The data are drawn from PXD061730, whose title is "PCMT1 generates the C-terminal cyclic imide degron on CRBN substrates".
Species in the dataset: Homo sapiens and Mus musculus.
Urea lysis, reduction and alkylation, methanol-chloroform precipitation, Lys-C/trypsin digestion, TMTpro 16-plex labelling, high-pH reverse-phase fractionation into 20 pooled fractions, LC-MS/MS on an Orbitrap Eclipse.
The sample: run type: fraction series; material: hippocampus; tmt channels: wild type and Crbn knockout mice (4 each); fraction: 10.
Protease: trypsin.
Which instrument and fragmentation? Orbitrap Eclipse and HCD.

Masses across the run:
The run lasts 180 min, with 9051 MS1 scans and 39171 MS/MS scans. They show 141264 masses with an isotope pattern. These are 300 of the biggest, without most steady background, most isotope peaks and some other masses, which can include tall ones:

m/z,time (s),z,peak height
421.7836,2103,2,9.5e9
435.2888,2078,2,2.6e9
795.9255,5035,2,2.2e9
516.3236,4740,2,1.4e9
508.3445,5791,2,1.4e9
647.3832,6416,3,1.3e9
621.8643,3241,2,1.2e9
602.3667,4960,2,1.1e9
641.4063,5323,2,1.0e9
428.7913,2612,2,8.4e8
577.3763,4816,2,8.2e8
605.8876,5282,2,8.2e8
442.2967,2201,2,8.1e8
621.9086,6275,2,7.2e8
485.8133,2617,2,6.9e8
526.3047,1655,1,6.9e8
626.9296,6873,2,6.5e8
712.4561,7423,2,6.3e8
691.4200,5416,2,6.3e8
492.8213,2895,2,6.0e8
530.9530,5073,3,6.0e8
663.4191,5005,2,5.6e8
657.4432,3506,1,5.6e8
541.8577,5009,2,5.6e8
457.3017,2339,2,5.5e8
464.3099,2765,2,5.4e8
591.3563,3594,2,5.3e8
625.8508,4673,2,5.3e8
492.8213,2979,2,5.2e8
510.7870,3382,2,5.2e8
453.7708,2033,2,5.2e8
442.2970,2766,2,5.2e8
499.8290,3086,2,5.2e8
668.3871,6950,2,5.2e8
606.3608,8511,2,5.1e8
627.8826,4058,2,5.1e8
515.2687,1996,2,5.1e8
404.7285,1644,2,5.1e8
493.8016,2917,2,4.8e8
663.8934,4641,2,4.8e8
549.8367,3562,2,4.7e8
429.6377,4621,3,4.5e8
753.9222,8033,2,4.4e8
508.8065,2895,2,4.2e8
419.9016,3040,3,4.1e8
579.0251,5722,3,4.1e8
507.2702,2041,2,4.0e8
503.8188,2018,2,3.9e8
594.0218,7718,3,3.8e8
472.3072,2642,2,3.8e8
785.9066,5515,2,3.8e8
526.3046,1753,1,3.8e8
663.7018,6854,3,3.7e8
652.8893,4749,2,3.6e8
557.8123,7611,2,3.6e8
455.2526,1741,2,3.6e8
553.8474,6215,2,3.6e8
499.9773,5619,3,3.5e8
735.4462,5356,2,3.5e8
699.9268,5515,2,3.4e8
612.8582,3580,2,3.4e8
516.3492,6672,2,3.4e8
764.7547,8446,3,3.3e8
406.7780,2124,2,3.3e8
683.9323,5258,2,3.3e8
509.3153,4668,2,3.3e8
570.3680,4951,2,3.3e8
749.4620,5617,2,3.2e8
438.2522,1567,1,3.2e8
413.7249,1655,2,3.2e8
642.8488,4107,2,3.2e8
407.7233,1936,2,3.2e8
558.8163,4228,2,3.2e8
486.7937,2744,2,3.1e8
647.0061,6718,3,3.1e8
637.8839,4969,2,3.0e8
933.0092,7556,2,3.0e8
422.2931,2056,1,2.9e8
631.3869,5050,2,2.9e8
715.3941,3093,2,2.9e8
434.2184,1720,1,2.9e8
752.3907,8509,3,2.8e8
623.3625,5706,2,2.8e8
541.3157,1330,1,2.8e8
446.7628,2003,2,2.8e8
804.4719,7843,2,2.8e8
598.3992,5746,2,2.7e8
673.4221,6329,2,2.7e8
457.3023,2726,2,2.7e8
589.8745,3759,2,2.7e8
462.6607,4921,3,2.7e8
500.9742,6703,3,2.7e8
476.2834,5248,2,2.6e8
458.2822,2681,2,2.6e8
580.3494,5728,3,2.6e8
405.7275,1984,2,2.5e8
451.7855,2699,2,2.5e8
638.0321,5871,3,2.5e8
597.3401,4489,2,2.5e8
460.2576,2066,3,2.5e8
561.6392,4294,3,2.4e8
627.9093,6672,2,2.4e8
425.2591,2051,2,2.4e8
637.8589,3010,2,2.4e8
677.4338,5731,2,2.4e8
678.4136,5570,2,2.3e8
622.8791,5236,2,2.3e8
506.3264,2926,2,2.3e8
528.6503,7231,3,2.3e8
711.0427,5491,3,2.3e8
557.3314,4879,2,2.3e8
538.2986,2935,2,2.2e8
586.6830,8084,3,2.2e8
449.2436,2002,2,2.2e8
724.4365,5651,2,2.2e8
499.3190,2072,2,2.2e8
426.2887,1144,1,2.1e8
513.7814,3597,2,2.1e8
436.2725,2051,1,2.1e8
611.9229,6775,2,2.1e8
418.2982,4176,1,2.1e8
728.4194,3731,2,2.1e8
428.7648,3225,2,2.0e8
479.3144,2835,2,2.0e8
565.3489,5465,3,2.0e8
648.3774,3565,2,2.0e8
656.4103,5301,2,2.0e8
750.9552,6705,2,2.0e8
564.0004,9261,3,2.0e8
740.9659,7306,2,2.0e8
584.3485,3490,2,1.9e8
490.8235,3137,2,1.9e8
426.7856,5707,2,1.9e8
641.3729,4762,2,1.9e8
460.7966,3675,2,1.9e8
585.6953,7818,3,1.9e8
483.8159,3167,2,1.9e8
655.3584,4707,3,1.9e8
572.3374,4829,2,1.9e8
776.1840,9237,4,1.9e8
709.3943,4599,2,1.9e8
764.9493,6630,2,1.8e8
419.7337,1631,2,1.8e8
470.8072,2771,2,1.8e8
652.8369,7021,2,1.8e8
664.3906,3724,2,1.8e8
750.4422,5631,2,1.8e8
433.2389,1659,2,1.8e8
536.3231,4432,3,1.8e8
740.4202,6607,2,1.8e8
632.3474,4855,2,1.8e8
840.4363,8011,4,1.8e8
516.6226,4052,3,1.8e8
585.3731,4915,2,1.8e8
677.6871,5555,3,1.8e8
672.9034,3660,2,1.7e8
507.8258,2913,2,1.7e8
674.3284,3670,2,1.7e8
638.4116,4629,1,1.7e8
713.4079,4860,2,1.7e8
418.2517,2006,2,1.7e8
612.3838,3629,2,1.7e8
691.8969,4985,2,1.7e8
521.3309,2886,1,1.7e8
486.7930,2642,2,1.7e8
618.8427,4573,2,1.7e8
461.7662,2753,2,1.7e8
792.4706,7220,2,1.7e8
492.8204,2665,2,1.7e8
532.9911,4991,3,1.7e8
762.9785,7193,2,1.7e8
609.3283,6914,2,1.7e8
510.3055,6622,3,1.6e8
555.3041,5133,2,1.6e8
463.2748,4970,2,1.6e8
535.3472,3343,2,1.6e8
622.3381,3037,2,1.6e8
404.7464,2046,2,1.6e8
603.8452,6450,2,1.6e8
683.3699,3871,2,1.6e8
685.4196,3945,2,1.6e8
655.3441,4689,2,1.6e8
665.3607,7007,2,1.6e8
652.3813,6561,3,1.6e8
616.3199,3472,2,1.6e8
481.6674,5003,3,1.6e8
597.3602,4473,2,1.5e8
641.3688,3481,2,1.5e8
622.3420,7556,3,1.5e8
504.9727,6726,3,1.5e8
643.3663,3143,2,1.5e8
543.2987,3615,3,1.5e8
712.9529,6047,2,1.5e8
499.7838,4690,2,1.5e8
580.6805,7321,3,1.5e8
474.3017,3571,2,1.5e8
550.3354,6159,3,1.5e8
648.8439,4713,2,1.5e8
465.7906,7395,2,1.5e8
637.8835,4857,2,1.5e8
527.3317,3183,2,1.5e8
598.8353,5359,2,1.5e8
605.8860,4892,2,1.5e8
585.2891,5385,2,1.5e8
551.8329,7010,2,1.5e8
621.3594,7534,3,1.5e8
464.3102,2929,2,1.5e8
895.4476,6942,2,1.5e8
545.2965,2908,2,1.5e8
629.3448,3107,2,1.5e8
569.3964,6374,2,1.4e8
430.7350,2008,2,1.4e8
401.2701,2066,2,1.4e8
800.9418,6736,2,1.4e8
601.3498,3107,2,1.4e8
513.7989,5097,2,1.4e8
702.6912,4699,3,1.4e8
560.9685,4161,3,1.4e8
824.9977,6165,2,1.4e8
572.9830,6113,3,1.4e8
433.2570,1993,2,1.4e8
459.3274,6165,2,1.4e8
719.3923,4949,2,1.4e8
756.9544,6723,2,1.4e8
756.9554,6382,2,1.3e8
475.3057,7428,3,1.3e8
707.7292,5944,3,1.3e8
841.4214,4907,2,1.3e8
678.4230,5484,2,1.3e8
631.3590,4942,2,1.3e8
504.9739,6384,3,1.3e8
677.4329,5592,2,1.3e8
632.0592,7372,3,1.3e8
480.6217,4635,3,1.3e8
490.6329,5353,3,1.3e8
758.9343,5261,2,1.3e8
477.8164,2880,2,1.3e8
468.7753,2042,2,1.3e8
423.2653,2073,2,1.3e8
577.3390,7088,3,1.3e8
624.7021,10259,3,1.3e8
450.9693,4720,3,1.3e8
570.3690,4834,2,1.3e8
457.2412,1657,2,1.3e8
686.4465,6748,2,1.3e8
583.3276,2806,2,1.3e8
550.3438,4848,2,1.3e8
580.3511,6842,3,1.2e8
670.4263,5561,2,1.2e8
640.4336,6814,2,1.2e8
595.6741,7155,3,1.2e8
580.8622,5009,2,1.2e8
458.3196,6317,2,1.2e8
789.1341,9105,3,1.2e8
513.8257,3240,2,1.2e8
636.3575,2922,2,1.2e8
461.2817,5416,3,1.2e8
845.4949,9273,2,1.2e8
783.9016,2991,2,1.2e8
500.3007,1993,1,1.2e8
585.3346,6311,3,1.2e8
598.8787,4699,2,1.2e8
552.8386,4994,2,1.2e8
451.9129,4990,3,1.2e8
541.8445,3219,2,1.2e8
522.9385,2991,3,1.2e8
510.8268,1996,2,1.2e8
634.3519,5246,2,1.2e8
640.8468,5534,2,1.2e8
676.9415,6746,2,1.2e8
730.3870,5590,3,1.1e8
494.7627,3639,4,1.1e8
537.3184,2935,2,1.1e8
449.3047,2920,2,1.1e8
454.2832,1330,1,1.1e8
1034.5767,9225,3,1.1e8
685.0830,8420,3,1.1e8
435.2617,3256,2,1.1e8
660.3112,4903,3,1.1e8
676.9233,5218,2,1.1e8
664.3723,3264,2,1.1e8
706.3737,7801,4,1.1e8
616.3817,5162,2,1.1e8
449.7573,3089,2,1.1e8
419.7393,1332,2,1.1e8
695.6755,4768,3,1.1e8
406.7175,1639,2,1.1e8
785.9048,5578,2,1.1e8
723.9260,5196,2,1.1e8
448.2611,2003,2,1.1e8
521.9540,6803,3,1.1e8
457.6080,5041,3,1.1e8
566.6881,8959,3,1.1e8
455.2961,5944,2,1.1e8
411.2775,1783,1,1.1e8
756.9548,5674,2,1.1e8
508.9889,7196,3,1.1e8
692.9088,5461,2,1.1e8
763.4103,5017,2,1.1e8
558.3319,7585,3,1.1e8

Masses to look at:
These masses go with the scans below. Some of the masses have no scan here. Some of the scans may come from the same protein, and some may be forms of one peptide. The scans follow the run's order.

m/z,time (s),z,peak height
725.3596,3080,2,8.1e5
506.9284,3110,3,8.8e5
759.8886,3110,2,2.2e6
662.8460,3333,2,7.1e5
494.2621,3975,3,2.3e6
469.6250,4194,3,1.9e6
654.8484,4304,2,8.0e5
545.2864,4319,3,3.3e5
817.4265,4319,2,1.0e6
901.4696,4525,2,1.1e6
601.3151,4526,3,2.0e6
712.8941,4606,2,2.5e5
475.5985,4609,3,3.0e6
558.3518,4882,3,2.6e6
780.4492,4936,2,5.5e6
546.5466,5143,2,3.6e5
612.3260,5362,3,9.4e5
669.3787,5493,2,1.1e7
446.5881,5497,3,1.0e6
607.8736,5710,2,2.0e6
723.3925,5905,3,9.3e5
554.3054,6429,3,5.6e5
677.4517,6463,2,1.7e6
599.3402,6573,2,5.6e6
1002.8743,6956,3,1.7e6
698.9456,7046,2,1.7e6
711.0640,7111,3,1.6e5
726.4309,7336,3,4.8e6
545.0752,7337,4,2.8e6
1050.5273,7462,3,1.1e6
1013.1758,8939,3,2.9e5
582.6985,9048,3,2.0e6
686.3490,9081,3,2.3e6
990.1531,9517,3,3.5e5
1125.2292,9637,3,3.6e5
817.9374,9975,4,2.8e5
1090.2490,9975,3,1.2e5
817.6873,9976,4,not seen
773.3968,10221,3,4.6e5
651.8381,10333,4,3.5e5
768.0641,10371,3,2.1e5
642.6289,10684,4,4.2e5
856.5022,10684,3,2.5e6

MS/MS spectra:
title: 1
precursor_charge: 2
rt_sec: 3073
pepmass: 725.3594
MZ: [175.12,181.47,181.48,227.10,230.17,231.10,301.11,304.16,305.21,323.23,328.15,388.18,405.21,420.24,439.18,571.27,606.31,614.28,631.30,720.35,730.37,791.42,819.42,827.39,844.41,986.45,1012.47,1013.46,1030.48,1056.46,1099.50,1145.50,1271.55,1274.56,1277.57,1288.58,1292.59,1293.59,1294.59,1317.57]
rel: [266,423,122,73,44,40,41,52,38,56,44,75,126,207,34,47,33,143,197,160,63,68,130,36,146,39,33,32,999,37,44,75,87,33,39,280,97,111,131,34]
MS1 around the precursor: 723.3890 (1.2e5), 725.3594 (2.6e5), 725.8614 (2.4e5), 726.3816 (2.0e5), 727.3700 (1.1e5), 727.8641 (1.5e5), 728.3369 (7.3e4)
Annotation:
175.12 y1
304.16 y2
405.21 y3
631.30 y5
730.37 y6
844.41 y7
1030.48 y9
420.24 b1
606.31 b3
720.35 b4
819.42 b5
388.18 y3-NH3
614.28 y5-NH3
827.39 y7-NH3
1012.47 y9-H2O
1013.46 y9-NH3
791.42 a5
227.10 int. PE
231.10 int. ET
301.11 int. GEN
328.15 int. PET
305.21 tag ion
Candidates:
  [+304.2071]-N[+0.9840]GENVPETER (confident)

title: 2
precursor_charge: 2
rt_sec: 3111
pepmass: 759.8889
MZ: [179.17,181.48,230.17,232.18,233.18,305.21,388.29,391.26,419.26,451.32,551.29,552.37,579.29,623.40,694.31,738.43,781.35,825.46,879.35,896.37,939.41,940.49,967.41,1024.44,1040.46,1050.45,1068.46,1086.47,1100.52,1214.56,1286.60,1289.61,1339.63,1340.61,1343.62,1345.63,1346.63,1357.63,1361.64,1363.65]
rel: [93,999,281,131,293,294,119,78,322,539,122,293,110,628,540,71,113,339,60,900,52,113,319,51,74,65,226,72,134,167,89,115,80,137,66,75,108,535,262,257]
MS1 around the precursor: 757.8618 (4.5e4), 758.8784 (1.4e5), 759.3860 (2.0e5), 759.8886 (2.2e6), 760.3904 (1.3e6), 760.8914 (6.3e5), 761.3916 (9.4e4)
Annotation:
451.32 y1
552.37 y2
623.40 y3
738.43 y4
825.46 y5
940.49 y6
1100.52 y7
419.26 b1
579.29 b2
694.31 b3
781.35 b4
896.37 b5
967.41 b6
1068.46 b7
879.35 b5-NH3
1050.45 b7-H2O
391.26 a1
551.29 a2
939.41 a6
1040.46 a7
305.21 tag ion
Candidates:
  [+304.2071]-NC[+57.0215]DSDATK[+304.2071] (confident)

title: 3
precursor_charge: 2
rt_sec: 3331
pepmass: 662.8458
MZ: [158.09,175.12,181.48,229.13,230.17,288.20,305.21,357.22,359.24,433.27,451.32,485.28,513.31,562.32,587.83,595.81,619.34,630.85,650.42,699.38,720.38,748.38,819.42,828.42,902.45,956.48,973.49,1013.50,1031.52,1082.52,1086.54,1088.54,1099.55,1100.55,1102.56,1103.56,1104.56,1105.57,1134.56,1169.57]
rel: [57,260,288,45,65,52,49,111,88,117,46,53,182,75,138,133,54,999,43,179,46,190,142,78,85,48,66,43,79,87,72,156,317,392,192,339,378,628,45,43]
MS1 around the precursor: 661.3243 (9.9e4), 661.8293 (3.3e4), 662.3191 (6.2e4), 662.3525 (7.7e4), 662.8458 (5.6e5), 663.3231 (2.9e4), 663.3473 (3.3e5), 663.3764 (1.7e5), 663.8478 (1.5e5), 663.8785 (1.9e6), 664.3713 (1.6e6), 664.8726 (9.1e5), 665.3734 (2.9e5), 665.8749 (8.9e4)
Annotation:
175.12 y1
288.20 y2
359.24 y3
433.27 b1
562.32 b2
619.34 b3
748.38 b4
819.42 b5
158.09 y1-NH3
513.31 y5-CH4SO
699.38 y7-CH4SO
828.42 y8-CH4SO
902.45 b6-CH4SO
973.49 b7-CH4SO
720.38 a4
630.85 precursor-CH4SO++
305.21 tag ion
Candidates:
  [+304.2071]-QEGEAM[+15.9949]ALR (confident)

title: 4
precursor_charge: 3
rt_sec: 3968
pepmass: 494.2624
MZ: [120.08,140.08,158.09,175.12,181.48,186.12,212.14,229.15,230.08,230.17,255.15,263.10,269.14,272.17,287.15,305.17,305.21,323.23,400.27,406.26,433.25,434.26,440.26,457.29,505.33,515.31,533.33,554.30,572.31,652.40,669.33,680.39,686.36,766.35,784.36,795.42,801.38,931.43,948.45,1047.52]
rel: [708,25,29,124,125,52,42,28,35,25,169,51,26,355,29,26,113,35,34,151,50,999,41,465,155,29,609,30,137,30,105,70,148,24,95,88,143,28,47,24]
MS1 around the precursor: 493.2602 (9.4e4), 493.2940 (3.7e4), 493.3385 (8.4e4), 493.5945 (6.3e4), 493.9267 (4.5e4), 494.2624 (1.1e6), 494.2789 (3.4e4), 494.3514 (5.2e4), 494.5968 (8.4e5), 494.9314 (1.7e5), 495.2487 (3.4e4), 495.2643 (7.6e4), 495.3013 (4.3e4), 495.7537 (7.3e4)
Annotation: none made
Candidates: no reliable match

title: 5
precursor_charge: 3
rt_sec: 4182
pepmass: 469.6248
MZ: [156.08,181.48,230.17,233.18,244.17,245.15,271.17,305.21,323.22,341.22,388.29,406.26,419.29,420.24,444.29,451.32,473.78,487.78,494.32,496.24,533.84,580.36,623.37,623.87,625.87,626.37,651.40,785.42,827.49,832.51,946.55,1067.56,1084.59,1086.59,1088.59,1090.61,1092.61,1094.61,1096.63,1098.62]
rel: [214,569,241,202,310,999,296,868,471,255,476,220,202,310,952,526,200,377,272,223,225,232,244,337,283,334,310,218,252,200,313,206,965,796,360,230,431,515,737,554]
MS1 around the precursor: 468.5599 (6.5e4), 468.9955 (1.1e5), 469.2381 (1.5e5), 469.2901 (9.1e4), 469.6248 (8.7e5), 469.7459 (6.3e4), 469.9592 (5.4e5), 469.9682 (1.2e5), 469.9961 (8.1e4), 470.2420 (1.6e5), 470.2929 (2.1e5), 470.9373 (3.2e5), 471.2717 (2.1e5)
Annotation:
451.32 y1
580.36 y2
651.40 y3
946.55 y6
473.78 y6++
271.17 b2-NH3++
305.21 tag ion
Candidates:
  [+304.2071]-RPPTAEK[+304.2071] (fairly confident)

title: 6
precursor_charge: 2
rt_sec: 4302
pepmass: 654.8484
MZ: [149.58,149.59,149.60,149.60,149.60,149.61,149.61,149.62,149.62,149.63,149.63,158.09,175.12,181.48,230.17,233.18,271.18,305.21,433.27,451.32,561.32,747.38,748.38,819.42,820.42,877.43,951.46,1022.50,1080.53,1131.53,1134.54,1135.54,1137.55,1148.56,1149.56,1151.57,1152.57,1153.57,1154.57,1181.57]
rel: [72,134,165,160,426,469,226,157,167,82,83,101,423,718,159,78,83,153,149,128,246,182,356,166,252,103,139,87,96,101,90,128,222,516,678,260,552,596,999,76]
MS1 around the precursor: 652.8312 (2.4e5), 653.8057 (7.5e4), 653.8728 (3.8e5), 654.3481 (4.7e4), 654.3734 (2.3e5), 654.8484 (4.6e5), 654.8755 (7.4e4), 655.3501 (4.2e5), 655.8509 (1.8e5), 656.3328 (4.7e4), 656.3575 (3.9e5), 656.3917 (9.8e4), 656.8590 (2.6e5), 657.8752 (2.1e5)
Relative to scan 3, this peptide measures about 15.99 Da lighter. The peaks in common include that scan's b1, b4, b5 and y1.
Annotation:
175.12 y1
561.32 y5
747.38 y7
433.27 b1
748.38 b4
819.42 b5
158.09 y1-NH3
271.18 y2-NH3
305.21 tag ion
Candidates:
  [+304.2071]-QEGEAMALR (confident)

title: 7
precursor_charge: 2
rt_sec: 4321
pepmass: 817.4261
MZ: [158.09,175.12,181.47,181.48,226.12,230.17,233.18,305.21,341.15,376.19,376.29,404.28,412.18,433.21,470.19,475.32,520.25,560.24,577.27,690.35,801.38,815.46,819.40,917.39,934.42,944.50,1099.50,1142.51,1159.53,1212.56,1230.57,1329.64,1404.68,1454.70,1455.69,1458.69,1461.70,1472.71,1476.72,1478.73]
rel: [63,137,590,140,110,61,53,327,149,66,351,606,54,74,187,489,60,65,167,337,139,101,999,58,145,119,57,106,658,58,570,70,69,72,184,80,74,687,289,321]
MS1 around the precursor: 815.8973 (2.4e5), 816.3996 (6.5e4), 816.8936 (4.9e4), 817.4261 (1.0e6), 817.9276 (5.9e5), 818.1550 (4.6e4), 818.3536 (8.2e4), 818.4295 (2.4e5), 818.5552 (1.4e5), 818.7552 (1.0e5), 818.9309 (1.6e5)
Annotation:
175.12 y1
376.19 y4
433.21 y5
520.25 y6
577.27 y7
690.35 y8
819.40 y9
934.42 y10
1159.53 y12
1230.57 y13
404.28 b1
475.32 b2
815.46 b5
944.50 b6
158.09 y1-NH3
560.24 y7-NH3
801.38 y9-H2O
917.39 y10-NH3
1142.51 y12-NH3
1212.56 y13-H2O
376.29 a1
226.12 int. PQ
341.15 int. PQD
412.18 int. APQD
470.19 int. PQDE
305.21 tag ion
Candidates:
  [+304.2071]-VAPQDELGSGGGSR (confident)

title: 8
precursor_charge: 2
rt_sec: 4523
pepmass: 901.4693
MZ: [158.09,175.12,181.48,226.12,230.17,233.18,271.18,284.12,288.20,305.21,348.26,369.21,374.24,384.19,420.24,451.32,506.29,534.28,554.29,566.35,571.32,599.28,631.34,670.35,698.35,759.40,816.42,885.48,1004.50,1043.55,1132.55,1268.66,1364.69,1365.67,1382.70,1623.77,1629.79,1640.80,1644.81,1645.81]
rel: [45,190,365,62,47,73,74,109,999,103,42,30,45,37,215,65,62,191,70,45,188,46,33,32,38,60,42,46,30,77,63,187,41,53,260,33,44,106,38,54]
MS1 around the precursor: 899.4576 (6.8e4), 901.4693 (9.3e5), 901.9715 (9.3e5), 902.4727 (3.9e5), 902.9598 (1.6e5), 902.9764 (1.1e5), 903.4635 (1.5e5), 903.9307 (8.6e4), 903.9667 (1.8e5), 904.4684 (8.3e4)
Annotation:
175.12 y1
288.20 y2
571.32 y5
885.48 y8
1043.55 y10
1268.66 y12
1382.70 y13
420.24 b1
534.28 b2
631.34 b3
759.40 b4
816.42 b5
1004.50 b7
1132.55 b8
158.09 y1-NH3
271.18 y2-NH3
554.29 y5-NH3
1364.69 y13-H2O
1365.67 y13-NH3
506.29 a2
226.12 int. PQ
284.12 int. PAD
384.19 int. PQGT
599.28 int. PQGTSQ
305.21 tag ion
Candidates:
  [+304.2071]-DNPQGTSQVPADLR (confident)

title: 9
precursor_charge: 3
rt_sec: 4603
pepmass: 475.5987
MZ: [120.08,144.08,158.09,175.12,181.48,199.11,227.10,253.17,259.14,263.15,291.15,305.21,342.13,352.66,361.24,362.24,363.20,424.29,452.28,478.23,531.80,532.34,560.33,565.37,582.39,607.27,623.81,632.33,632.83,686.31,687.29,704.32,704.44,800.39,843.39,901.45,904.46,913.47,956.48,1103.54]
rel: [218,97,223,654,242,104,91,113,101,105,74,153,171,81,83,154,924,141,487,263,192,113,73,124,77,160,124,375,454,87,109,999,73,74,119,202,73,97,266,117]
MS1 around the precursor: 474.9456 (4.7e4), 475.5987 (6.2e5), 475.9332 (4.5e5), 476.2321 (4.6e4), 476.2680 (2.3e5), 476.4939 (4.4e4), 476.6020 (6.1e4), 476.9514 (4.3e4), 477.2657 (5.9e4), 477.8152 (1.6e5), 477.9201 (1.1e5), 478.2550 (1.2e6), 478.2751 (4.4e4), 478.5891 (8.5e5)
Annotation:
175.12 y1
363.20 y3
478.23 y4
607.27 y5
704.32 y6
352.66 y6++
452.28 b1
565.37 b2
361.24 b3++
531.80 b6++
158.09 y1-NH3
259.14 y2-NH3
686.31 y6-H2O
687.29 y6-NH3
843.39 y7-NH3
956.48 y8-NH3
704.44 b3-NH3
424.29 a1
199.11 int. PE-CO
227.10 int. PE
342.13 int. PED
120.08 imm F
305.21 tag ion
Candidates:
  [+304.2071]-FLRPEDSTR (confident)

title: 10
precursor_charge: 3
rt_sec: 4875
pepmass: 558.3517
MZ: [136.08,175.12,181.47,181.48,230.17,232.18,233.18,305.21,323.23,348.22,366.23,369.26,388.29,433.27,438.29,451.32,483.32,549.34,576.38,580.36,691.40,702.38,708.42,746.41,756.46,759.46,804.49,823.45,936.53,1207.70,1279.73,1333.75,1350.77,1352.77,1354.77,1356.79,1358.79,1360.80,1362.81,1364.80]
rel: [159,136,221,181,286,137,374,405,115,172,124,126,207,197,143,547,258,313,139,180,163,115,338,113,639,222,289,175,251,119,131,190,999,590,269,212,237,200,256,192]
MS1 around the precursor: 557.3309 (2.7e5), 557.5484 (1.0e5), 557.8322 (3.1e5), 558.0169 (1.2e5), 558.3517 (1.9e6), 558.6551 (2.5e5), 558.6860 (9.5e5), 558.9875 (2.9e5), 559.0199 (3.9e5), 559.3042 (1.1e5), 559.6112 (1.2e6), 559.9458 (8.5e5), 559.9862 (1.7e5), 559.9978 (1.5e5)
Annotation:
451.32 y1
580.36 y2
708.42 y4
823.45 y5
936.53 y6
369.26 b1++
483.32 b3++
691.40 y4-NH3
305.21 tag ion
Candidates:
  [+304.2071]-K[+304.2071]IDAGEK[+304.2071] (confident)

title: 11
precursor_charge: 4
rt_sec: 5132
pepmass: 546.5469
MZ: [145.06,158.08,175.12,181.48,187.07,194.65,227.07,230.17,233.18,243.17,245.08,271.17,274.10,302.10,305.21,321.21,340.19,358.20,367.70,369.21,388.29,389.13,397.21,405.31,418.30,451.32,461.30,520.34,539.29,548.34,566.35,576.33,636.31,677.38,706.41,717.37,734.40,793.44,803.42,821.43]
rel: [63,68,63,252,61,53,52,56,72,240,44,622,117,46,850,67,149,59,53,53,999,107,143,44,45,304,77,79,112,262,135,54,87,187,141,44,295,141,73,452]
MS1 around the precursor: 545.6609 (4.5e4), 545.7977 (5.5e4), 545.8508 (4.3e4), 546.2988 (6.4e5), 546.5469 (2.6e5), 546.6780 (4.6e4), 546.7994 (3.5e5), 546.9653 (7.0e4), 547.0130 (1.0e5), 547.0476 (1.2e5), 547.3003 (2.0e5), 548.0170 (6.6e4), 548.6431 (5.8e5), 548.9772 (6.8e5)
Annotation: none made
Candidates: unknown

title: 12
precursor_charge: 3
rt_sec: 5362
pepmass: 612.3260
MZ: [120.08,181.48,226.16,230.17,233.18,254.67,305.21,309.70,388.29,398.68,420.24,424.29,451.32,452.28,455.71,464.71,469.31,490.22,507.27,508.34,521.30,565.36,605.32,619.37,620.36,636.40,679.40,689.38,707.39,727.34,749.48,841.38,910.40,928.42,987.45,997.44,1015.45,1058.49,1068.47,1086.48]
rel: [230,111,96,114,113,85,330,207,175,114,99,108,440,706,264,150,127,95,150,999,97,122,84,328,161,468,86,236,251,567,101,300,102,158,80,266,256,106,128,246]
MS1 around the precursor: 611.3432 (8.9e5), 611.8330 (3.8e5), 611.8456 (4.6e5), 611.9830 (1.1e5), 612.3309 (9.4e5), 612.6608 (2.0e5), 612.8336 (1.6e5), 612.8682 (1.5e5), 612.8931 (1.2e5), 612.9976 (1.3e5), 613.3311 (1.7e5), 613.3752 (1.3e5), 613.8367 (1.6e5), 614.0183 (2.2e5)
Annotation:
451.32 y1
226.16 y1++
508.34 y2
254.67 y2++
636.40 y3
749.48 y4
452.28 b1
727.34 b3
841.38 b4
928.42 b5
1015.45 b6
1086.48 b7
619.37 y3-NH3
910.40 b5-H2O
997.44 b6-H2O
1068.47 b7-H2O
424.29 a1
987.45 a6
1058.49 a7
120.08 imm F
305.21 tag ion
Candidates:
  [+304.2071]-FC[+57.0215]DNSSAIQGK[+304.2071] (confident)

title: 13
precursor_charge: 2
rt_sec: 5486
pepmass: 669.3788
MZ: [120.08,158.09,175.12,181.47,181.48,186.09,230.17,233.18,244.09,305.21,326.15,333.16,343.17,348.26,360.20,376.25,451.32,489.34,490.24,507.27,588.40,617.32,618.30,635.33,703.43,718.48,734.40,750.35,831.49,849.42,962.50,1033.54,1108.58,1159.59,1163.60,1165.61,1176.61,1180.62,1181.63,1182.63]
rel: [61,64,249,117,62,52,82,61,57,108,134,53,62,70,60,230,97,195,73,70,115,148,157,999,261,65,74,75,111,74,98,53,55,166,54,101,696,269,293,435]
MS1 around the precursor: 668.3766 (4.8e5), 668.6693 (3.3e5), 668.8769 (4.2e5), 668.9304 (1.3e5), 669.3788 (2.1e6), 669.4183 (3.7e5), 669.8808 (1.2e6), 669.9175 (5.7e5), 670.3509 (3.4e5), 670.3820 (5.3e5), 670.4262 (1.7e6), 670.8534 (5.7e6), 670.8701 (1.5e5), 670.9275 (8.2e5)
Annotation:
175.12 y1
360.20 y3
507.27 y4
635.33 y5
750.35 y6
849.42 y7
962.50 y8
376.25 b1
489.34 b2
588.40 b3
703.43 b4
831.49 b5
158.09 y1-NH3
343.17 y3-NH3
490.24 y4-NH3
618.30 y5-NH3
348.26 a1
186.09 int. GQ
244.09 int. DQ
333.16 int. QFG
120.08 imm F
305.21 tag ion
Candidates:
  [+304.2071]-AIVDQFGQR (confident)

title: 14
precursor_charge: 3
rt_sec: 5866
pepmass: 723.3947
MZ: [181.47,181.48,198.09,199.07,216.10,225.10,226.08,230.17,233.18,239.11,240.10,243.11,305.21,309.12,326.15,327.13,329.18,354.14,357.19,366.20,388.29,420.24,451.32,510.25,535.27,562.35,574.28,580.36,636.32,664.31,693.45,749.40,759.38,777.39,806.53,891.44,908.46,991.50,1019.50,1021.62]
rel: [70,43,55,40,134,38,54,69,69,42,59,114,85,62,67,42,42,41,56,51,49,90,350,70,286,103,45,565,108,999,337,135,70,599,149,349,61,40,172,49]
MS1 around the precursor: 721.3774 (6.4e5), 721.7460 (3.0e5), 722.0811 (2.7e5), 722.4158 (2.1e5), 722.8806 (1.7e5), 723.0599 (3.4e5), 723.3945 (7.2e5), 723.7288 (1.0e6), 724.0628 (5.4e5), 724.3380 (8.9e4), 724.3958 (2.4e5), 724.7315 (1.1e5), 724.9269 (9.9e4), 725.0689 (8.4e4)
Annotation:
451.32 y1
580.36 y2
693.45 y3
806.53 y4
1021.62 y6
420.24 b1
535.27 b2
664.31 b3
777.39 b4
891.44 b5
1019.50 b6
562.35 y2-H2O
759.38 b4-H2O
636.32 a3
749.40 a4
991.50 a6
198.09 int. QS-H2O
216.10 int. QS
243.11 int. NQ
329.18 int. SQL
305.21 tag ion
Candidates:
  [+304.2071]-DDEINQQSQLIEK[+304.2071] (confident)

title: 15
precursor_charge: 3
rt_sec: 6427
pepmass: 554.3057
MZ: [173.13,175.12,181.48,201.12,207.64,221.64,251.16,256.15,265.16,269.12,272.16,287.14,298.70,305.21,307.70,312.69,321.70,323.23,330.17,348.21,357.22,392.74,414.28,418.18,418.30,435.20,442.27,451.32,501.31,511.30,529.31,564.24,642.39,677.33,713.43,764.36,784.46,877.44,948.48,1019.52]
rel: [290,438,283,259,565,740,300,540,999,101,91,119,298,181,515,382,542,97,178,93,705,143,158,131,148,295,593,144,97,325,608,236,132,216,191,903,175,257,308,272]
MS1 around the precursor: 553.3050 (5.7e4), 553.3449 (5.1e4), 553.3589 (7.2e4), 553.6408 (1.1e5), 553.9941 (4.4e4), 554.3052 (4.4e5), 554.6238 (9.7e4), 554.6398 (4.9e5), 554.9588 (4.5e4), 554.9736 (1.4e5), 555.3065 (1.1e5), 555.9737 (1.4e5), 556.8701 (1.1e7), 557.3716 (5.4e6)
Annotation:
175.12 y1
435.20 y3
564.24 y4
677.33 y5
764.36 y6
877.44 y7
948.48 y8
1019.52 y9
442.27 b1
221.64 b1++
529.31 b2
265.16 b2++
642.39 b3
321.70 b3++
713.43 b4
357.22 b4++
784.46 b5
392.74 b5++
287.14 y2-NH3
418.18 y3-NH3
330.17 y5-H2O++
511.30 b2-H2O
256.15 b2-H2O++
312.69 b3-H2O++
348.21 b4-H2O++
414.28 a1
501.31 a2
173.13 int. SL-CO
201.12 int. SL
272.16 int. SLA
305.21 tag ion
Candidates:
  [+304.2071]-HSLAAISLEMER (confident)

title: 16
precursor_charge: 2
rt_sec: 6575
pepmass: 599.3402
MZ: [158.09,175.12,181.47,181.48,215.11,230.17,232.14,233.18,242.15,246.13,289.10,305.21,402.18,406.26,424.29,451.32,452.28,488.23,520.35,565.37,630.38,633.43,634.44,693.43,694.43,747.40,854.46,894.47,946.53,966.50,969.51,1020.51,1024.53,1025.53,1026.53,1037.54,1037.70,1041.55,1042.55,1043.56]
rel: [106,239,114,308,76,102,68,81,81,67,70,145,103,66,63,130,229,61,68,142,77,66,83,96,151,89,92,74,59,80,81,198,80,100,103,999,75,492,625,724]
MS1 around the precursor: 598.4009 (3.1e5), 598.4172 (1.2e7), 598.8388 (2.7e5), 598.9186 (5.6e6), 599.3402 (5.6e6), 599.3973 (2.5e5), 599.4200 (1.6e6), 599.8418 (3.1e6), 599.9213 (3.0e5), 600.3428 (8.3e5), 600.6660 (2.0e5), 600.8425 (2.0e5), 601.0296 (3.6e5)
Annotation:
175.12 y1
232.14 y2
452.28 b1
565.37 b2
693.43 b3
158.09 y1-NH3
215.11 y2-NH3
488.23 y4-NH3
424.29 a1
305.21 tag ion
Candidates:
  [+304.2071]-FLQC[+57.0215]LGR (fairly confident)

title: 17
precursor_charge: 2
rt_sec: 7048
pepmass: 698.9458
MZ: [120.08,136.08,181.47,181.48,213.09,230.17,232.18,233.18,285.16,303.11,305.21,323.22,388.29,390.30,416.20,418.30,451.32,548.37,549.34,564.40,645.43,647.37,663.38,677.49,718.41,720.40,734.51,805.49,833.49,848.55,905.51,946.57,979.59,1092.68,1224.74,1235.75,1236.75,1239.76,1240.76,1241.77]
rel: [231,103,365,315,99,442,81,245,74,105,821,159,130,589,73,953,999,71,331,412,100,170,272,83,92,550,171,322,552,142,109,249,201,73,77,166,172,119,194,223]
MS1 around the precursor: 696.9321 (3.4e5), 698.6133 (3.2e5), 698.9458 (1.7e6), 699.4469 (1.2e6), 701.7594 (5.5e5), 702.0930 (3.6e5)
Annotation:
451.32 y1
564.40 y2
677.49 y3
734.51 y4
848.55 y5
979.59 y6
418.30 b1
549.34 b2
663.38 b3
720.40 b4
833.49 b5
946.57 b6
390.30 a1
805.49 a5
285.16 int. NGI
303.11 int. MNG
416.20 int. MNGI
305.21 tag ion
Candidates:
  [+304.2071]-IMNGIIK[+304.2071] (confident)

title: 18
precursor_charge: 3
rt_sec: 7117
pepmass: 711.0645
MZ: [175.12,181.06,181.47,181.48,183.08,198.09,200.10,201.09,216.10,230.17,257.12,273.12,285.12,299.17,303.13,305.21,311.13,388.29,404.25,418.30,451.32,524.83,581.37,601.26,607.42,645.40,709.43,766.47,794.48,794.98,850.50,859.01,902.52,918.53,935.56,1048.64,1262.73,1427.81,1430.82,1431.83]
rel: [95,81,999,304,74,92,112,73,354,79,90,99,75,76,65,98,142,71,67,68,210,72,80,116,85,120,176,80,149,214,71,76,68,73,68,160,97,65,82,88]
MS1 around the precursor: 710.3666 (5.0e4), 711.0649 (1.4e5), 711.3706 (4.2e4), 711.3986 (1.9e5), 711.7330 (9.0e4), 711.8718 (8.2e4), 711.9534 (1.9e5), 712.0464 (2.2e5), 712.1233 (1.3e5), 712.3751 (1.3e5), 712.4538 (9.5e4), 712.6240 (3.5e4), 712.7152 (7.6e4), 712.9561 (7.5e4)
Annotation:
175.12 y1
607.42 y2
404.25 y4++
935.56 y5
1048.64 y6
524.83 y6++
581.37 y7++
645.40 y8++
709.43 y9++
794.48 y11++
201.09 b2
601.26 b6
918.53 y5-NH3
183.08 b2-H2O
311.13 b3-H2O
273.12 int. SQG
285.12 int. SQS-H2O
299.17 int. QGI
303.13 int. SQS
305.21 tag ion
794.98 y11++ iso1
Candidates:
  [+42.0106]-ASQSQGIQQLLQAEK[+304.2071]R (confident)

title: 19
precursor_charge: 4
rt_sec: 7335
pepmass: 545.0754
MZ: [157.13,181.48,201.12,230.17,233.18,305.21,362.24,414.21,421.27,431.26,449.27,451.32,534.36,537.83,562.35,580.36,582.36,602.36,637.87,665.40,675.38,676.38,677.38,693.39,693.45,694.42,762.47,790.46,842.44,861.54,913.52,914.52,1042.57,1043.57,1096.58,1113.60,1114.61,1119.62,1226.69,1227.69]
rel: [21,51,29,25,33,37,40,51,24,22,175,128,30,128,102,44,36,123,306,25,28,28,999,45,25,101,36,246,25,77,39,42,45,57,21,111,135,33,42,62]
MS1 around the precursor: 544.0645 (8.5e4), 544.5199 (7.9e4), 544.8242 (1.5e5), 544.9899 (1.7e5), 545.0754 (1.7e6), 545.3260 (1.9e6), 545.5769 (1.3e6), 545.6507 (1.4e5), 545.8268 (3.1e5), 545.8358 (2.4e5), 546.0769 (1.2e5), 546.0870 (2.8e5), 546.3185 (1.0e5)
Annotation:
451.32 y1
580.36 y2
693.45 y3
861.54 y5
537.83 y7++
602.36 y8++
637.87 y9++
694.42 y10++
362.24 b1
449.27 b2
562.35 b3
677.38 b4
790.46 b5
431.26 b2-H2O
421.27 a2
534.36 a3
762.47 a5
201.12 int. SI
414.21 int. AEGR
305.21 tag ion
Candidates:
  [+304.2071]-GSIDILAEGRPALEK[+304.2071] (confident)

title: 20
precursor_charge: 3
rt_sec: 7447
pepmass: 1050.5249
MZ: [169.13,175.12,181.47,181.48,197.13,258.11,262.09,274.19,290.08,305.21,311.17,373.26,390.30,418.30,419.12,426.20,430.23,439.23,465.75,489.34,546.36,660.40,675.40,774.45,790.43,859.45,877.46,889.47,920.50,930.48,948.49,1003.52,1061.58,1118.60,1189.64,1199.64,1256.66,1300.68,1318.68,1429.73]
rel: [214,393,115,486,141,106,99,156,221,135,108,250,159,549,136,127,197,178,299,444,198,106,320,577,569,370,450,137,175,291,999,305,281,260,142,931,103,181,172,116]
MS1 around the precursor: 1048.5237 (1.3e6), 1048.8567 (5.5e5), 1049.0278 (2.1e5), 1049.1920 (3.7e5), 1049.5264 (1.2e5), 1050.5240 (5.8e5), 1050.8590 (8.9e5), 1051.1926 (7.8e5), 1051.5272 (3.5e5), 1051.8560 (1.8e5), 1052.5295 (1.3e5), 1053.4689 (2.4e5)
Annotation:
175.12 y1
274.19 y2
373.26 y3
660.40 y6
774.45 y7
889.47 y8
1003.52 y9
1199.64 y11
1300.68 y12
1429.73 y13
418.30 b1
489.34 b2
546.36 b3
675.40 b4
790.43 b5
877.46 b6
948.49 b7
1061.58 b8
1118.60 b9
1189.64 b10
1318.68 b11
859.45 b6-H2O
930.48 b7-H2O
390.30 a1
920.50 a7
169.13 int. PV-CO
197.13 int. PV
258.11 int. AGE
262.09 int. C[+57.0215]E-CO
290.08 int. C[+57.0215]E
311.17 int. PVN
419.12 int. C[+57.0215]EE
426.20 int. PVND
305.21 tag ion
Candidates:
  [+304.2071]-LAGEDSALGAELC[+57.0215]EETPVNDNSSIVVR (confident)

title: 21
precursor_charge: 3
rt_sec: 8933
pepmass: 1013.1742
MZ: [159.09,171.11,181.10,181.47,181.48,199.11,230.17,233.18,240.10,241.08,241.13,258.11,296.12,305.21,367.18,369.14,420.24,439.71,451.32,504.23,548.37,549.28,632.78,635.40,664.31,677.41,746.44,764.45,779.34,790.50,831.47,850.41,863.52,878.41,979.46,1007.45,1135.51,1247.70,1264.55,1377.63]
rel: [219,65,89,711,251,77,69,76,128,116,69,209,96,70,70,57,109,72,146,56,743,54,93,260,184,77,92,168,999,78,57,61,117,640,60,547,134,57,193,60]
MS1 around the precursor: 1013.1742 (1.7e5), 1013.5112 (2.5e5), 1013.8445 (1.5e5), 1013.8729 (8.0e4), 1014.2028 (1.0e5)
Annotation:
451.32 y1
548.37 y2
635.40 y3
764.45 y4
863.52 y5
1247.70 y8
420.24 b1
549.28 b2
664.31 b3
779.34 b4
878.41 b5
1007.45 b6
1135.51 b7
1264.55 b8
1377.63 b9
746.44 y4-H2O
850.41 a5
979.46 a6
171.11 int. PT-CO
181.10 int. PT-H2O
199.11 int. PT
240.10 int. EQ-H2O
258.11 int. EQ
159.09 imm W
305.21 tag ion
Candidates:
  [+304.2071]-DEDDVEQELANLDPTWVESPK[+304.2071] (confident)

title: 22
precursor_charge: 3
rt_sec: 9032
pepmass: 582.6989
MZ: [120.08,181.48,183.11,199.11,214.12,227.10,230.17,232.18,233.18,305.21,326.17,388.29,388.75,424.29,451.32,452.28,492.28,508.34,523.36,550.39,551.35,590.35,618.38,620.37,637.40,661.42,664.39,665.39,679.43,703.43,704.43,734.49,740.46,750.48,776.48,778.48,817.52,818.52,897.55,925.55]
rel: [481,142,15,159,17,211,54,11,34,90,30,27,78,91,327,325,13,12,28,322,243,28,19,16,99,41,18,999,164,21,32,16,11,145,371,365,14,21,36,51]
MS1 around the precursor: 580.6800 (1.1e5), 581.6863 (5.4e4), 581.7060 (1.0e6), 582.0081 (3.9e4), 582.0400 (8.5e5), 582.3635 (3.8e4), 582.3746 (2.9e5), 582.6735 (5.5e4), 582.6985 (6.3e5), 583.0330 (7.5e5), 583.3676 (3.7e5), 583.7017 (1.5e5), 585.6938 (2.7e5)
Annotation: none made
Candidates: unidentified

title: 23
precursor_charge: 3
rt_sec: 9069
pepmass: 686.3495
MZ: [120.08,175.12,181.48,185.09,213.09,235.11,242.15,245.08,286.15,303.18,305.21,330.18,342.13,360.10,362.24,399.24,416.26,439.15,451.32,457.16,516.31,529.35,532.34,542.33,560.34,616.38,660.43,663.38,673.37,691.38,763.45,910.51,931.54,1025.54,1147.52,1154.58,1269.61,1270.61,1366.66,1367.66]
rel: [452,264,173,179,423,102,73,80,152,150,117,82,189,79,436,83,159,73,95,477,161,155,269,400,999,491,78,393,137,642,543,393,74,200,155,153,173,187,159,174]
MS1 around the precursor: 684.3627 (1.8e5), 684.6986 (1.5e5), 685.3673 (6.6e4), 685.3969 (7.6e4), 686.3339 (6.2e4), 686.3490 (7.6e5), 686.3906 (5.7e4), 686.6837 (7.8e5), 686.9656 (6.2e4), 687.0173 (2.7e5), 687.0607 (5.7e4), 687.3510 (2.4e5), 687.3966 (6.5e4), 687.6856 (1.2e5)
Annotation:
175.12 y1
303.18 y2
416.26 y3
529.35 y4
616.38 y5
763.45 y6
910.51 y7
1025.54 y8
1154.58 y9
1269.61 y10
1366.66 y11
362.24 b1
560.34 b3
691.38 b4
1147.52 b8
286.15 y2-NH3
399.24 y3-NH3
542.33 b3-H2O
673.37 b4-H2O
532.34 a3
663.38 a4
185.09 int. PD-CO
213.09 int. PD
235.11 int. FS
242.15 int. IQ
245.08 int. DE
342.13 int. PDE
360.10 int. DED
457.16 int. PDED
120.08 imm F
305.21 tag ion
1270.61 y10 iso1
1367.66 y11 iso1
Candidates:
  [+304.2071]-GPTMPDEDFFSLIQR (confident)

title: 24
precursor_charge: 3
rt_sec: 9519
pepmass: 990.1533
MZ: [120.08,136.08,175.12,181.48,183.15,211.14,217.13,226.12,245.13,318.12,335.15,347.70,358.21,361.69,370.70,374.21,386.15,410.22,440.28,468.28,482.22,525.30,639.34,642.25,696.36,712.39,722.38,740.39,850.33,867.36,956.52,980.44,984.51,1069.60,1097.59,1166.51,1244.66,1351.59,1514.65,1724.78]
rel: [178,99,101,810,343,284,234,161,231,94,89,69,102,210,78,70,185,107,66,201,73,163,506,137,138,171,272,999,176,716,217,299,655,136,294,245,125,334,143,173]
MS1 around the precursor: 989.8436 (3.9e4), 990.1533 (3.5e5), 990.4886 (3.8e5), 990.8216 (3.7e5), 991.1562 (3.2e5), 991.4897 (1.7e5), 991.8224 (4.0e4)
Annotation:
175.12 y1
335.15 y2
482.22 y3
642.25 y4
867.36 y6
980.44 y7
1166.51 y9
1351.59 y11
1514.65 y12
1724.78 y14
468.28 b1
525.30 b2
639.34 b3
740.39 b4
984.51 b6
1097.59 b7
1244.66 b8
318.12 y2-NH3
850.33 y6-NH3
722.38 b4-H2O
440.28 a1
712.39 a4
956.52 a6
1069.60 a7
183.15 int. PL-CO
211.14 int. PL
217.13 int. PF-CO
226.12 int. PQ
245.13 int. PF
358.21 int. PFL
374.21 int. PLY
386.15 int. PQC[+57.0215]
120.08 imm F
136.08 imm Y
Candidates:
  [+304.2071]-YGNTPFLFPLYGQGELPQC[+57.0215]FC[+57.0215]R (confident)

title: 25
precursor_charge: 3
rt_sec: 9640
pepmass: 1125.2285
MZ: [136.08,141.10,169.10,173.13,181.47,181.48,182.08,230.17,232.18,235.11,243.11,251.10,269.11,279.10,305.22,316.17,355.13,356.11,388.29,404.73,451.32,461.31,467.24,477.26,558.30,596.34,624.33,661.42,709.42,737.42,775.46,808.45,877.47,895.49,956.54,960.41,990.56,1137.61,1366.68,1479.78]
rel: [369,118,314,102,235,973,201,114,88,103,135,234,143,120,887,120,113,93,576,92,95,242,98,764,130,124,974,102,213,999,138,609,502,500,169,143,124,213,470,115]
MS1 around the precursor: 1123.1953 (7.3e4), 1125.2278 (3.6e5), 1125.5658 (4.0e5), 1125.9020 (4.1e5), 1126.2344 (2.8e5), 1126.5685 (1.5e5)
Annotation:
182.08 y1
269.11 y2
477.26 b2
624.33 b3
737.42 b4
808.45 b5
895.49 b6
1137.61 b8
1366.68 b10
1479.78 b11
956.54 b12++
251.10 y2-H2O
877.47 b6-H2O
990.56 b7-H2O
596.34 a3
709.42 a4
141.10 int. PA-CO
169.10 int. PA
235.11 int. YA
243.11 int. NQ
279.10 int. DY
316.17 int. PAF
661.42 int. DIK[+304.2071]
775.46 int. NDIK[+304.2071]
136.08 imm Y
305.22 tag ion
Candidates:
  [+304.2071]-GDFLASLENDIK[+304.2071]PAFGTNQEDYASY (fairly confident)

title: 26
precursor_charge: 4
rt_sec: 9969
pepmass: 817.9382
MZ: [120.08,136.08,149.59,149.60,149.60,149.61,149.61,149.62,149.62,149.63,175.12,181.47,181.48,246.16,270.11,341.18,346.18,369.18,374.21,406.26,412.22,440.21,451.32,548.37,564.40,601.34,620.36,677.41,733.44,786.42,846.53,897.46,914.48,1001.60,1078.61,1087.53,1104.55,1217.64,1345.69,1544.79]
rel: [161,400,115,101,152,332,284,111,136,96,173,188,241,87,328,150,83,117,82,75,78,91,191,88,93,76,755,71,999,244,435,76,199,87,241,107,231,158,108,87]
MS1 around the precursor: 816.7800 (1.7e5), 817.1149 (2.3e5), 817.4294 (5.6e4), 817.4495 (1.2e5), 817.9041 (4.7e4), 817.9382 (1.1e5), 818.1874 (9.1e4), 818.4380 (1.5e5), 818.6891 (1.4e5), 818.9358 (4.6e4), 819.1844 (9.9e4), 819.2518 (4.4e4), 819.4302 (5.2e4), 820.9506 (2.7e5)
Annotation:
175.12 y1
246.16 y2
374.21 y3
601.34 y5
786.42 y7
914.48 y8
1104.55 y9
1217.64 y10
1345.69 y11
1544.79 y13
406.26 b1
620.36 b3
733.44 b4
846.53 b5
897.46 y8-NH3
1087.53 y9-NH3
1078.61 b7-H2O
270.11 int. PGD
369.18 int. PGDV
440.21 int. PGDVA
120.08 imm F
136.08 imm Y
Candidates:
  [+304.2071]-TVDLLYSIFPGDVAQQLW[+3.9949]QGQQVQAR (fairly confident)

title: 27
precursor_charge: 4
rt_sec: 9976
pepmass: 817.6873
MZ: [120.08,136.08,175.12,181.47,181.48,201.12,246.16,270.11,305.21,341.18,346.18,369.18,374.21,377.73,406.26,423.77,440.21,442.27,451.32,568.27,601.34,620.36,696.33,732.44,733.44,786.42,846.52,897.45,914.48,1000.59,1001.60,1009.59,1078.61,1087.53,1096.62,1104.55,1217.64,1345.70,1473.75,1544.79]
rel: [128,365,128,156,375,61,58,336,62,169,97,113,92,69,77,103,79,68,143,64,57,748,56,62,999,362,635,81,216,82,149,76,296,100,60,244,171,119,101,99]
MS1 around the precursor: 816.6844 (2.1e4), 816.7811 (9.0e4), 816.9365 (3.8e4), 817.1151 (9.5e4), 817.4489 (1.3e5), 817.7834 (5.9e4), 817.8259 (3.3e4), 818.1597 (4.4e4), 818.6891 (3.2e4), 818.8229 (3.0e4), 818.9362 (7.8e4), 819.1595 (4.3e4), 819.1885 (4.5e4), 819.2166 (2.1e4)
Annotation:
175.12 y1
246.16 y2
374.21 y3
601.34 y5
786.42 y7
914.48 y8
406.26 b1
620.36 b3
733.44 b4
846.52 b5
1009.59 b6
1096.62 b7
897.45 y8-NH3
1078.61 b7-H2O
201.12 int. SI
270.11 int. PGD
369.18 int. PGDV
440.21 int. PGDVA
568.27 int. PGDVAQ
120.08 imm F
136.08 imm Y
305.21 tag ion
Candidates:
  [+304.2071]-TVDLLYSIFPGDVAQQ[+0.9840]LWQGQQVQAR as its M+2 isotope (tentative)
  [+304.2071]-TVDLLYSIFPGDVAQ[+0.9840]QLWQGQQVQAR as its M+2 isotope (doubtful)
  [+304.2071]-TVDLLYSIFPGDVAQQLWQGQQVQAR as its M+3 isotope (doubtful)

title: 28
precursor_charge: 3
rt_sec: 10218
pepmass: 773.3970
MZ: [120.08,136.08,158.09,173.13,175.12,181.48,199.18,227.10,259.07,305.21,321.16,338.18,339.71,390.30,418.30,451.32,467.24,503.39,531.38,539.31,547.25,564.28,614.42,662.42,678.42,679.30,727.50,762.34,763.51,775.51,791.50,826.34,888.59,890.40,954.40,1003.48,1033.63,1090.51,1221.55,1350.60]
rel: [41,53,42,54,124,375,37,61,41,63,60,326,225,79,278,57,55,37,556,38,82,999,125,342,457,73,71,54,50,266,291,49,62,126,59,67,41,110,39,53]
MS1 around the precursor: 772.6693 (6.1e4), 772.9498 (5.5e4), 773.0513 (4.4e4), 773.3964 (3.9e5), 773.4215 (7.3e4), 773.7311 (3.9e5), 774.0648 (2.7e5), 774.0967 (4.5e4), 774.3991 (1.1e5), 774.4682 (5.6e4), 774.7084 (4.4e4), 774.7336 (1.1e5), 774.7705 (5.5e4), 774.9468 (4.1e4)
Annotation:
175.12 y1
338.18 y2
564.28 y4
679.30 y5
826.34 y6
954.40 y7
418.30 b1
531.38 b2
678.42 b3
791.50 b4
1033.63 b6
158.09 y1-NH3
321.16 y2-NH3
547.25 y4-NH3
762.34 y6-CH4SO
890.40 y7-CH4SO
1003.48 y8-CH4SO
1090.51 y9-CH4SO
1221.55 y10-CH4SO
1350.60 y11-CH4SO
614.42 b3-CH4SO
727.50 b4-CH4SO
390.30 a1
503.39 a2
763.51 a4
227.10 int. PE
136.08 imm Y
305.21 tag ion
Candidates:
  [+304.2071]-LLM[+15.9949]LIEMSLQM[+15.9949]DPEYR (fairly confident)
  [+304.2071]-LLMLIEM[+15.9949]SLQM[+15.9949]DPEYR (doubtful)

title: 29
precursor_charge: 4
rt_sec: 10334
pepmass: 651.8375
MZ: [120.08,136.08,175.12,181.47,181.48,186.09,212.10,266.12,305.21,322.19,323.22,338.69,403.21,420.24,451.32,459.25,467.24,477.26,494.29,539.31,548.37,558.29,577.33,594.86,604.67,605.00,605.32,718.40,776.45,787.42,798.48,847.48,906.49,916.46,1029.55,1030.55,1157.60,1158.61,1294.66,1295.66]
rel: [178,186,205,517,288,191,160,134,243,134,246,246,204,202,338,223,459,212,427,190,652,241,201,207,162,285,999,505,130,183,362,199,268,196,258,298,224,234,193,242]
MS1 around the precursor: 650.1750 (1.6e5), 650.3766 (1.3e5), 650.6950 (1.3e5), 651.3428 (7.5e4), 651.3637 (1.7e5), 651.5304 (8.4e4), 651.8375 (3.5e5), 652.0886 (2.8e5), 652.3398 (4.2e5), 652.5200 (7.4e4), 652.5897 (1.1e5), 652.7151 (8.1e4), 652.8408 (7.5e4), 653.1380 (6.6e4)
Annotation:
175.12 y1
322.19 y2
459.25 y3
787.42 y6
916.46 y7
1029.55 y8
1157.60 y9
1294.66 y10
420.24 b1
477.26 b2
605.32 b3
718.40 b4
577.33 a3
120.08 imm F
136.08 imm Y
305.21 tag ion
1030.55 y8 iso1
1158.61 y9 iso1
1295.66 y10 iso1
Candidates:
  [+304.2071]-DGQLMANLYHQLESQLHFR (confident)

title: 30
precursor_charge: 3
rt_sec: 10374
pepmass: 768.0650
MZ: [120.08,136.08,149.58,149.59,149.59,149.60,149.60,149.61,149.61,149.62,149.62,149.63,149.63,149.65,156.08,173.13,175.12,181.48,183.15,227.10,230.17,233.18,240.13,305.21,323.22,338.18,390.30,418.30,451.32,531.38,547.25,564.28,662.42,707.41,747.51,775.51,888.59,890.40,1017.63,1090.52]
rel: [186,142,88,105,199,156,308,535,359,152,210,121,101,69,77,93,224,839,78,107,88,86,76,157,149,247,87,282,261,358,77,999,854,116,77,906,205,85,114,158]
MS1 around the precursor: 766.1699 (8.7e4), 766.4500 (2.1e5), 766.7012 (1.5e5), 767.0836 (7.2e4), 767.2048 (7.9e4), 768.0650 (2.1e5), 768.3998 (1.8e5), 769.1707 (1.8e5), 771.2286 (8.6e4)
Against scan 28, the neutral mass is about 16.00 Da lighter. Recurring here: scan 28's b1, b2, y1, y2 and y4. Shifted by that mass: scan 28's b3 to 662.42, b4 to 775.51, b6 to 1017.63.
Annotation:
175.12 y1
338.18 y2
564.28 y4
418.30 b1
531.38 b2
662.42 b3
775.51 b4
888.59 b5
1017.63 b6
547.25 y4-NH3
390.30 a1
747.51 a4
227.10 int. PE
136.08 imm Y
305.21 tag ion
Candidates:
  [+304.2071]-LLMLIEM[+15.9949]SLQMDPEYR (tentative)
  [+304.2071]-LLMLIEMSLQM[+15.9949]DPEYR (tentative)

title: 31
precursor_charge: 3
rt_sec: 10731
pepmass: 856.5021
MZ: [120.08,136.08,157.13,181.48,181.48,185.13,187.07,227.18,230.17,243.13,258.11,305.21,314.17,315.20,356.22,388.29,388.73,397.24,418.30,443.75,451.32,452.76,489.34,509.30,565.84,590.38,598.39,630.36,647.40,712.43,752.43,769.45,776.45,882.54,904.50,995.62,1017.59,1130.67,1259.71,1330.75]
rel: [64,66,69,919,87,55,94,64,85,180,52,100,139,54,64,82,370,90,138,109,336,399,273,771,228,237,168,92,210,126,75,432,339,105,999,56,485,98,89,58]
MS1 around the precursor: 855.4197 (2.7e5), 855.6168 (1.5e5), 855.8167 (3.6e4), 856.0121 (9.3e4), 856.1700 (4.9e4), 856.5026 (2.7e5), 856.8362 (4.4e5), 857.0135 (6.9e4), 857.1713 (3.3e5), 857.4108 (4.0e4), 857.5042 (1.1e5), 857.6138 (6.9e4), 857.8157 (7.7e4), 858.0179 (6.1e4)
Annotation:
451.32 y1
598.39 y2
712.43 y3
769.45 y4
882.54 y5
995.62 y6
418.30 b1
489.34 b2
590.38 b3
647.40 b4
776.45 b5
904.50 b6
1017.59 b7
1130.67 b8
1259.71 b9
1330.75 b10
752.43 y4-NH3
157.13 int. AL-CO
185.13 int. AL
187.07 int. GE
227.18 int. LL
243.13 int. LE
258.11 int. EQ
314.17 int. LEA
356.22 int. LLE
120.08 imm F
305.21 tag ion
Candidates:
  [+304.2071]-IATGEQLLEALELLGNFK[+304.2071] (confident)

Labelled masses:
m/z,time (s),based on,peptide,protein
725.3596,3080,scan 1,[+304.2071]-N[+0.9840]GENVPETER,Kif5a
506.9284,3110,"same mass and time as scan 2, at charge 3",[+304.2071]-NC[+57.0215]DSDATK[+304.2071],Wars1
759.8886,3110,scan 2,[+304.2071]-NC[+57.0215]DSDATK[+304.2071],Wars1
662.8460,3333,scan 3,[+304.2071]-QEGEAM[+15.9949]ALR,Crocc
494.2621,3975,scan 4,unassigned,-
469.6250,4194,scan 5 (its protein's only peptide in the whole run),[+304.2071]-RPPTAEK[+304.2071],Eml4 (rests on one peptide)
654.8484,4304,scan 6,[+304.2071]-QEGEAMALR,Crocc
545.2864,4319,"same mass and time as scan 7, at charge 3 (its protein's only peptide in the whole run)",[+304.2071]-VAPQDELGSGGGSR,Camkk2 (rests on one peptide)
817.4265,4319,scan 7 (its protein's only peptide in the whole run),[+304.2071]-VAPQDELGSGGGSR,Camkk2 (rests on one peptide)
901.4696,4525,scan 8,[+304.2071]-DNPQGTSQVPADLR,Gucy1a2
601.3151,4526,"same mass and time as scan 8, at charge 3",[+304.2071]-DNPQGTSQVPADLR,Gucy1a2
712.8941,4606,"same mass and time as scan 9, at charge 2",[+304.2071]-FLRPEDSTR,Pfas
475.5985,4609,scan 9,[+304.2071]-FLRPEDSTR,Pfas
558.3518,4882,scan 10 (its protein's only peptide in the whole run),[+304.2071]-K[+304.2071]IDAGEK[+304.2071],ZNF506 (rests on one peptide)
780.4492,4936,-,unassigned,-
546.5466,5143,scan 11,unassigned,-
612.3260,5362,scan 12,[+304.2071]-FC[+57.0215]DNSSAIQGK[+304.2071],Pfas
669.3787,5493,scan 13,[+304.2071]-AIVDQFGQR,Chm
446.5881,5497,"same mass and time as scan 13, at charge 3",[+304.2071]-AIVDQFGQR,Chm
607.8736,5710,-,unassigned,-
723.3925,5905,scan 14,[+304.2071]-DDEINQQSQLIEK[+304.2071],Kif5a
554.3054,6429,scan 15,[+304.2071]-HSLAAISLEMER,Crocc
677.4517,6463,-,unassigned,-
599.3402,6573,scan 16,[+304.2071]-FLQC[+57.0215]LGR,Chm (or a close relative)
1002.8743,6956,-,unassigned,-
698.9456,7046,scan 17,[+304.2071]-IMNGIIK[+304.2071],Nsf
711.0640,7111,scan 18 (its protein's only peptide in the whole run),[+42.0106]-ASQSQGIQQLLQAEK[+304.2071]R,ATP6V1G2 (or a close relative) (rests on one peptide)
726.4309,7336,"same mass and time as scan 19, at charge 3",[+304.2071]-GSIDILAEGRPALEK[+304.2071],Pfas
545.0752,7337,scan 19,[+304.2071]-GSIDILAEGRPALEK[+304.2071],Pfas
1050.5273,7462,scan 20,[+304.2071]-LAGEDSALGAELC[+57.0215]EETPVNDNSSIVVR,Kif5a
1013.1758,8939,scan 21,[+304.2071]-DEDDVEQELANLDPTWVESPK[+304.2071],Srpk2
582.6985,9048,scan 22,unassigned,-
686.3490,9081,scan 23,[+304.2071]-GPTMPDEDFFSLIQR,Gpsm1
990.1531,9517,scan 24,[+304.2071]-YGNTPFLFPLYGQGELPQC[+57.0215]FC[+57.0215]R,Chm
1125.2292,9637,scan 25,[+304.2071]-GDFLASLENDIK[+304.2071]PAFGTNQEDYASY,Nsf
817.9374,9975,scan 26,[+304.2071]-TVDLLYSIFPGDVAQQLW[+3.9949]QGQQVQAR,Gucy1a2
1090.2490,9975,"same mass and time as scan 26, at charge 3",[+304.2071]-TVDLLYSIFPGDVAQQLW[+3.9949]QGQQVQAR,Gucy1a2
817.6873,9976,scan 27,[+304.2071]-TVDLLYSIFPGDVAQQ[+0.9840]LWQGQQVQAR as its M+2 isotope (uncertain),Gucy1a2
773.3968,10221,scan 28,[+304.2071]-LLM[+15.9949]LIEMSLQM[+15.9949]DPEYR (site uncertain),Nsf
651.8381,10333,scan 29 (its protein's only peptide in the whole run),[+304.2071]-DGQLMANLYHQLESQLHFR,Thnsl1 (rests on one peptide)
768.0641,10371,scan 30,[+304.2071]-LLMLIEM[+15.9949]SLQMDPEYR (site uncertain),Nsf
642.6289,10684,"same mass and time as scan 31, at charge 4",[+304.2071]-IATGEQLLEALELLGNFK[+304.2071],Nsf
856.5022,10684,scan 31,[+304.2071]-IATGEQLLEALELLGNFK[+304.2071],Nsf

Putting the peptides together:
- Scans 1, 14 and 20: 3 peptides of Kinesin heavy chain isoform 5A (Kif5a, P33175). These scans cover residues 372-408 and 432-444 of its 1027 residues.
- Scans 3, 6 and 15: 2 peptides of Rootletin (Crocc, Q8CJ40). These scans cover residues 1084-1095 and 1816-1824 of its 2009 residues.
- Scans 8, 26 and 27: 2 peptides of Guanylate cyclase soluble subunit alpha-2 (Gucy1a2, F8VQK3). These scans cover residues 302-315 and 488-513 of its 730 residues.
- Scans 9, 12 and 19: 3 peptides of Phosphoribosylformylglycinamidine synthase (Pfas, Q5SUR0). These scans cover residues 172-186, 269-279 and 283-291 of its 1337 residues.
- Scans 13, 16 and 24: 3 peptides of Rab proteins geranylgeranyltransferase component A 1 (Chm, Q9QXG2). These scans cover residues 373-401 and 430-438 of its 665 residues. 1 of the peptides could also come from a close relative.
- Scans 17, 25, 28, 30 and 31: 4 peptides of Vesicle-fusing ATPase (Nsf, P46460). These scans cover residues 478-509, 670-687 and 710-725 of its 744 residues.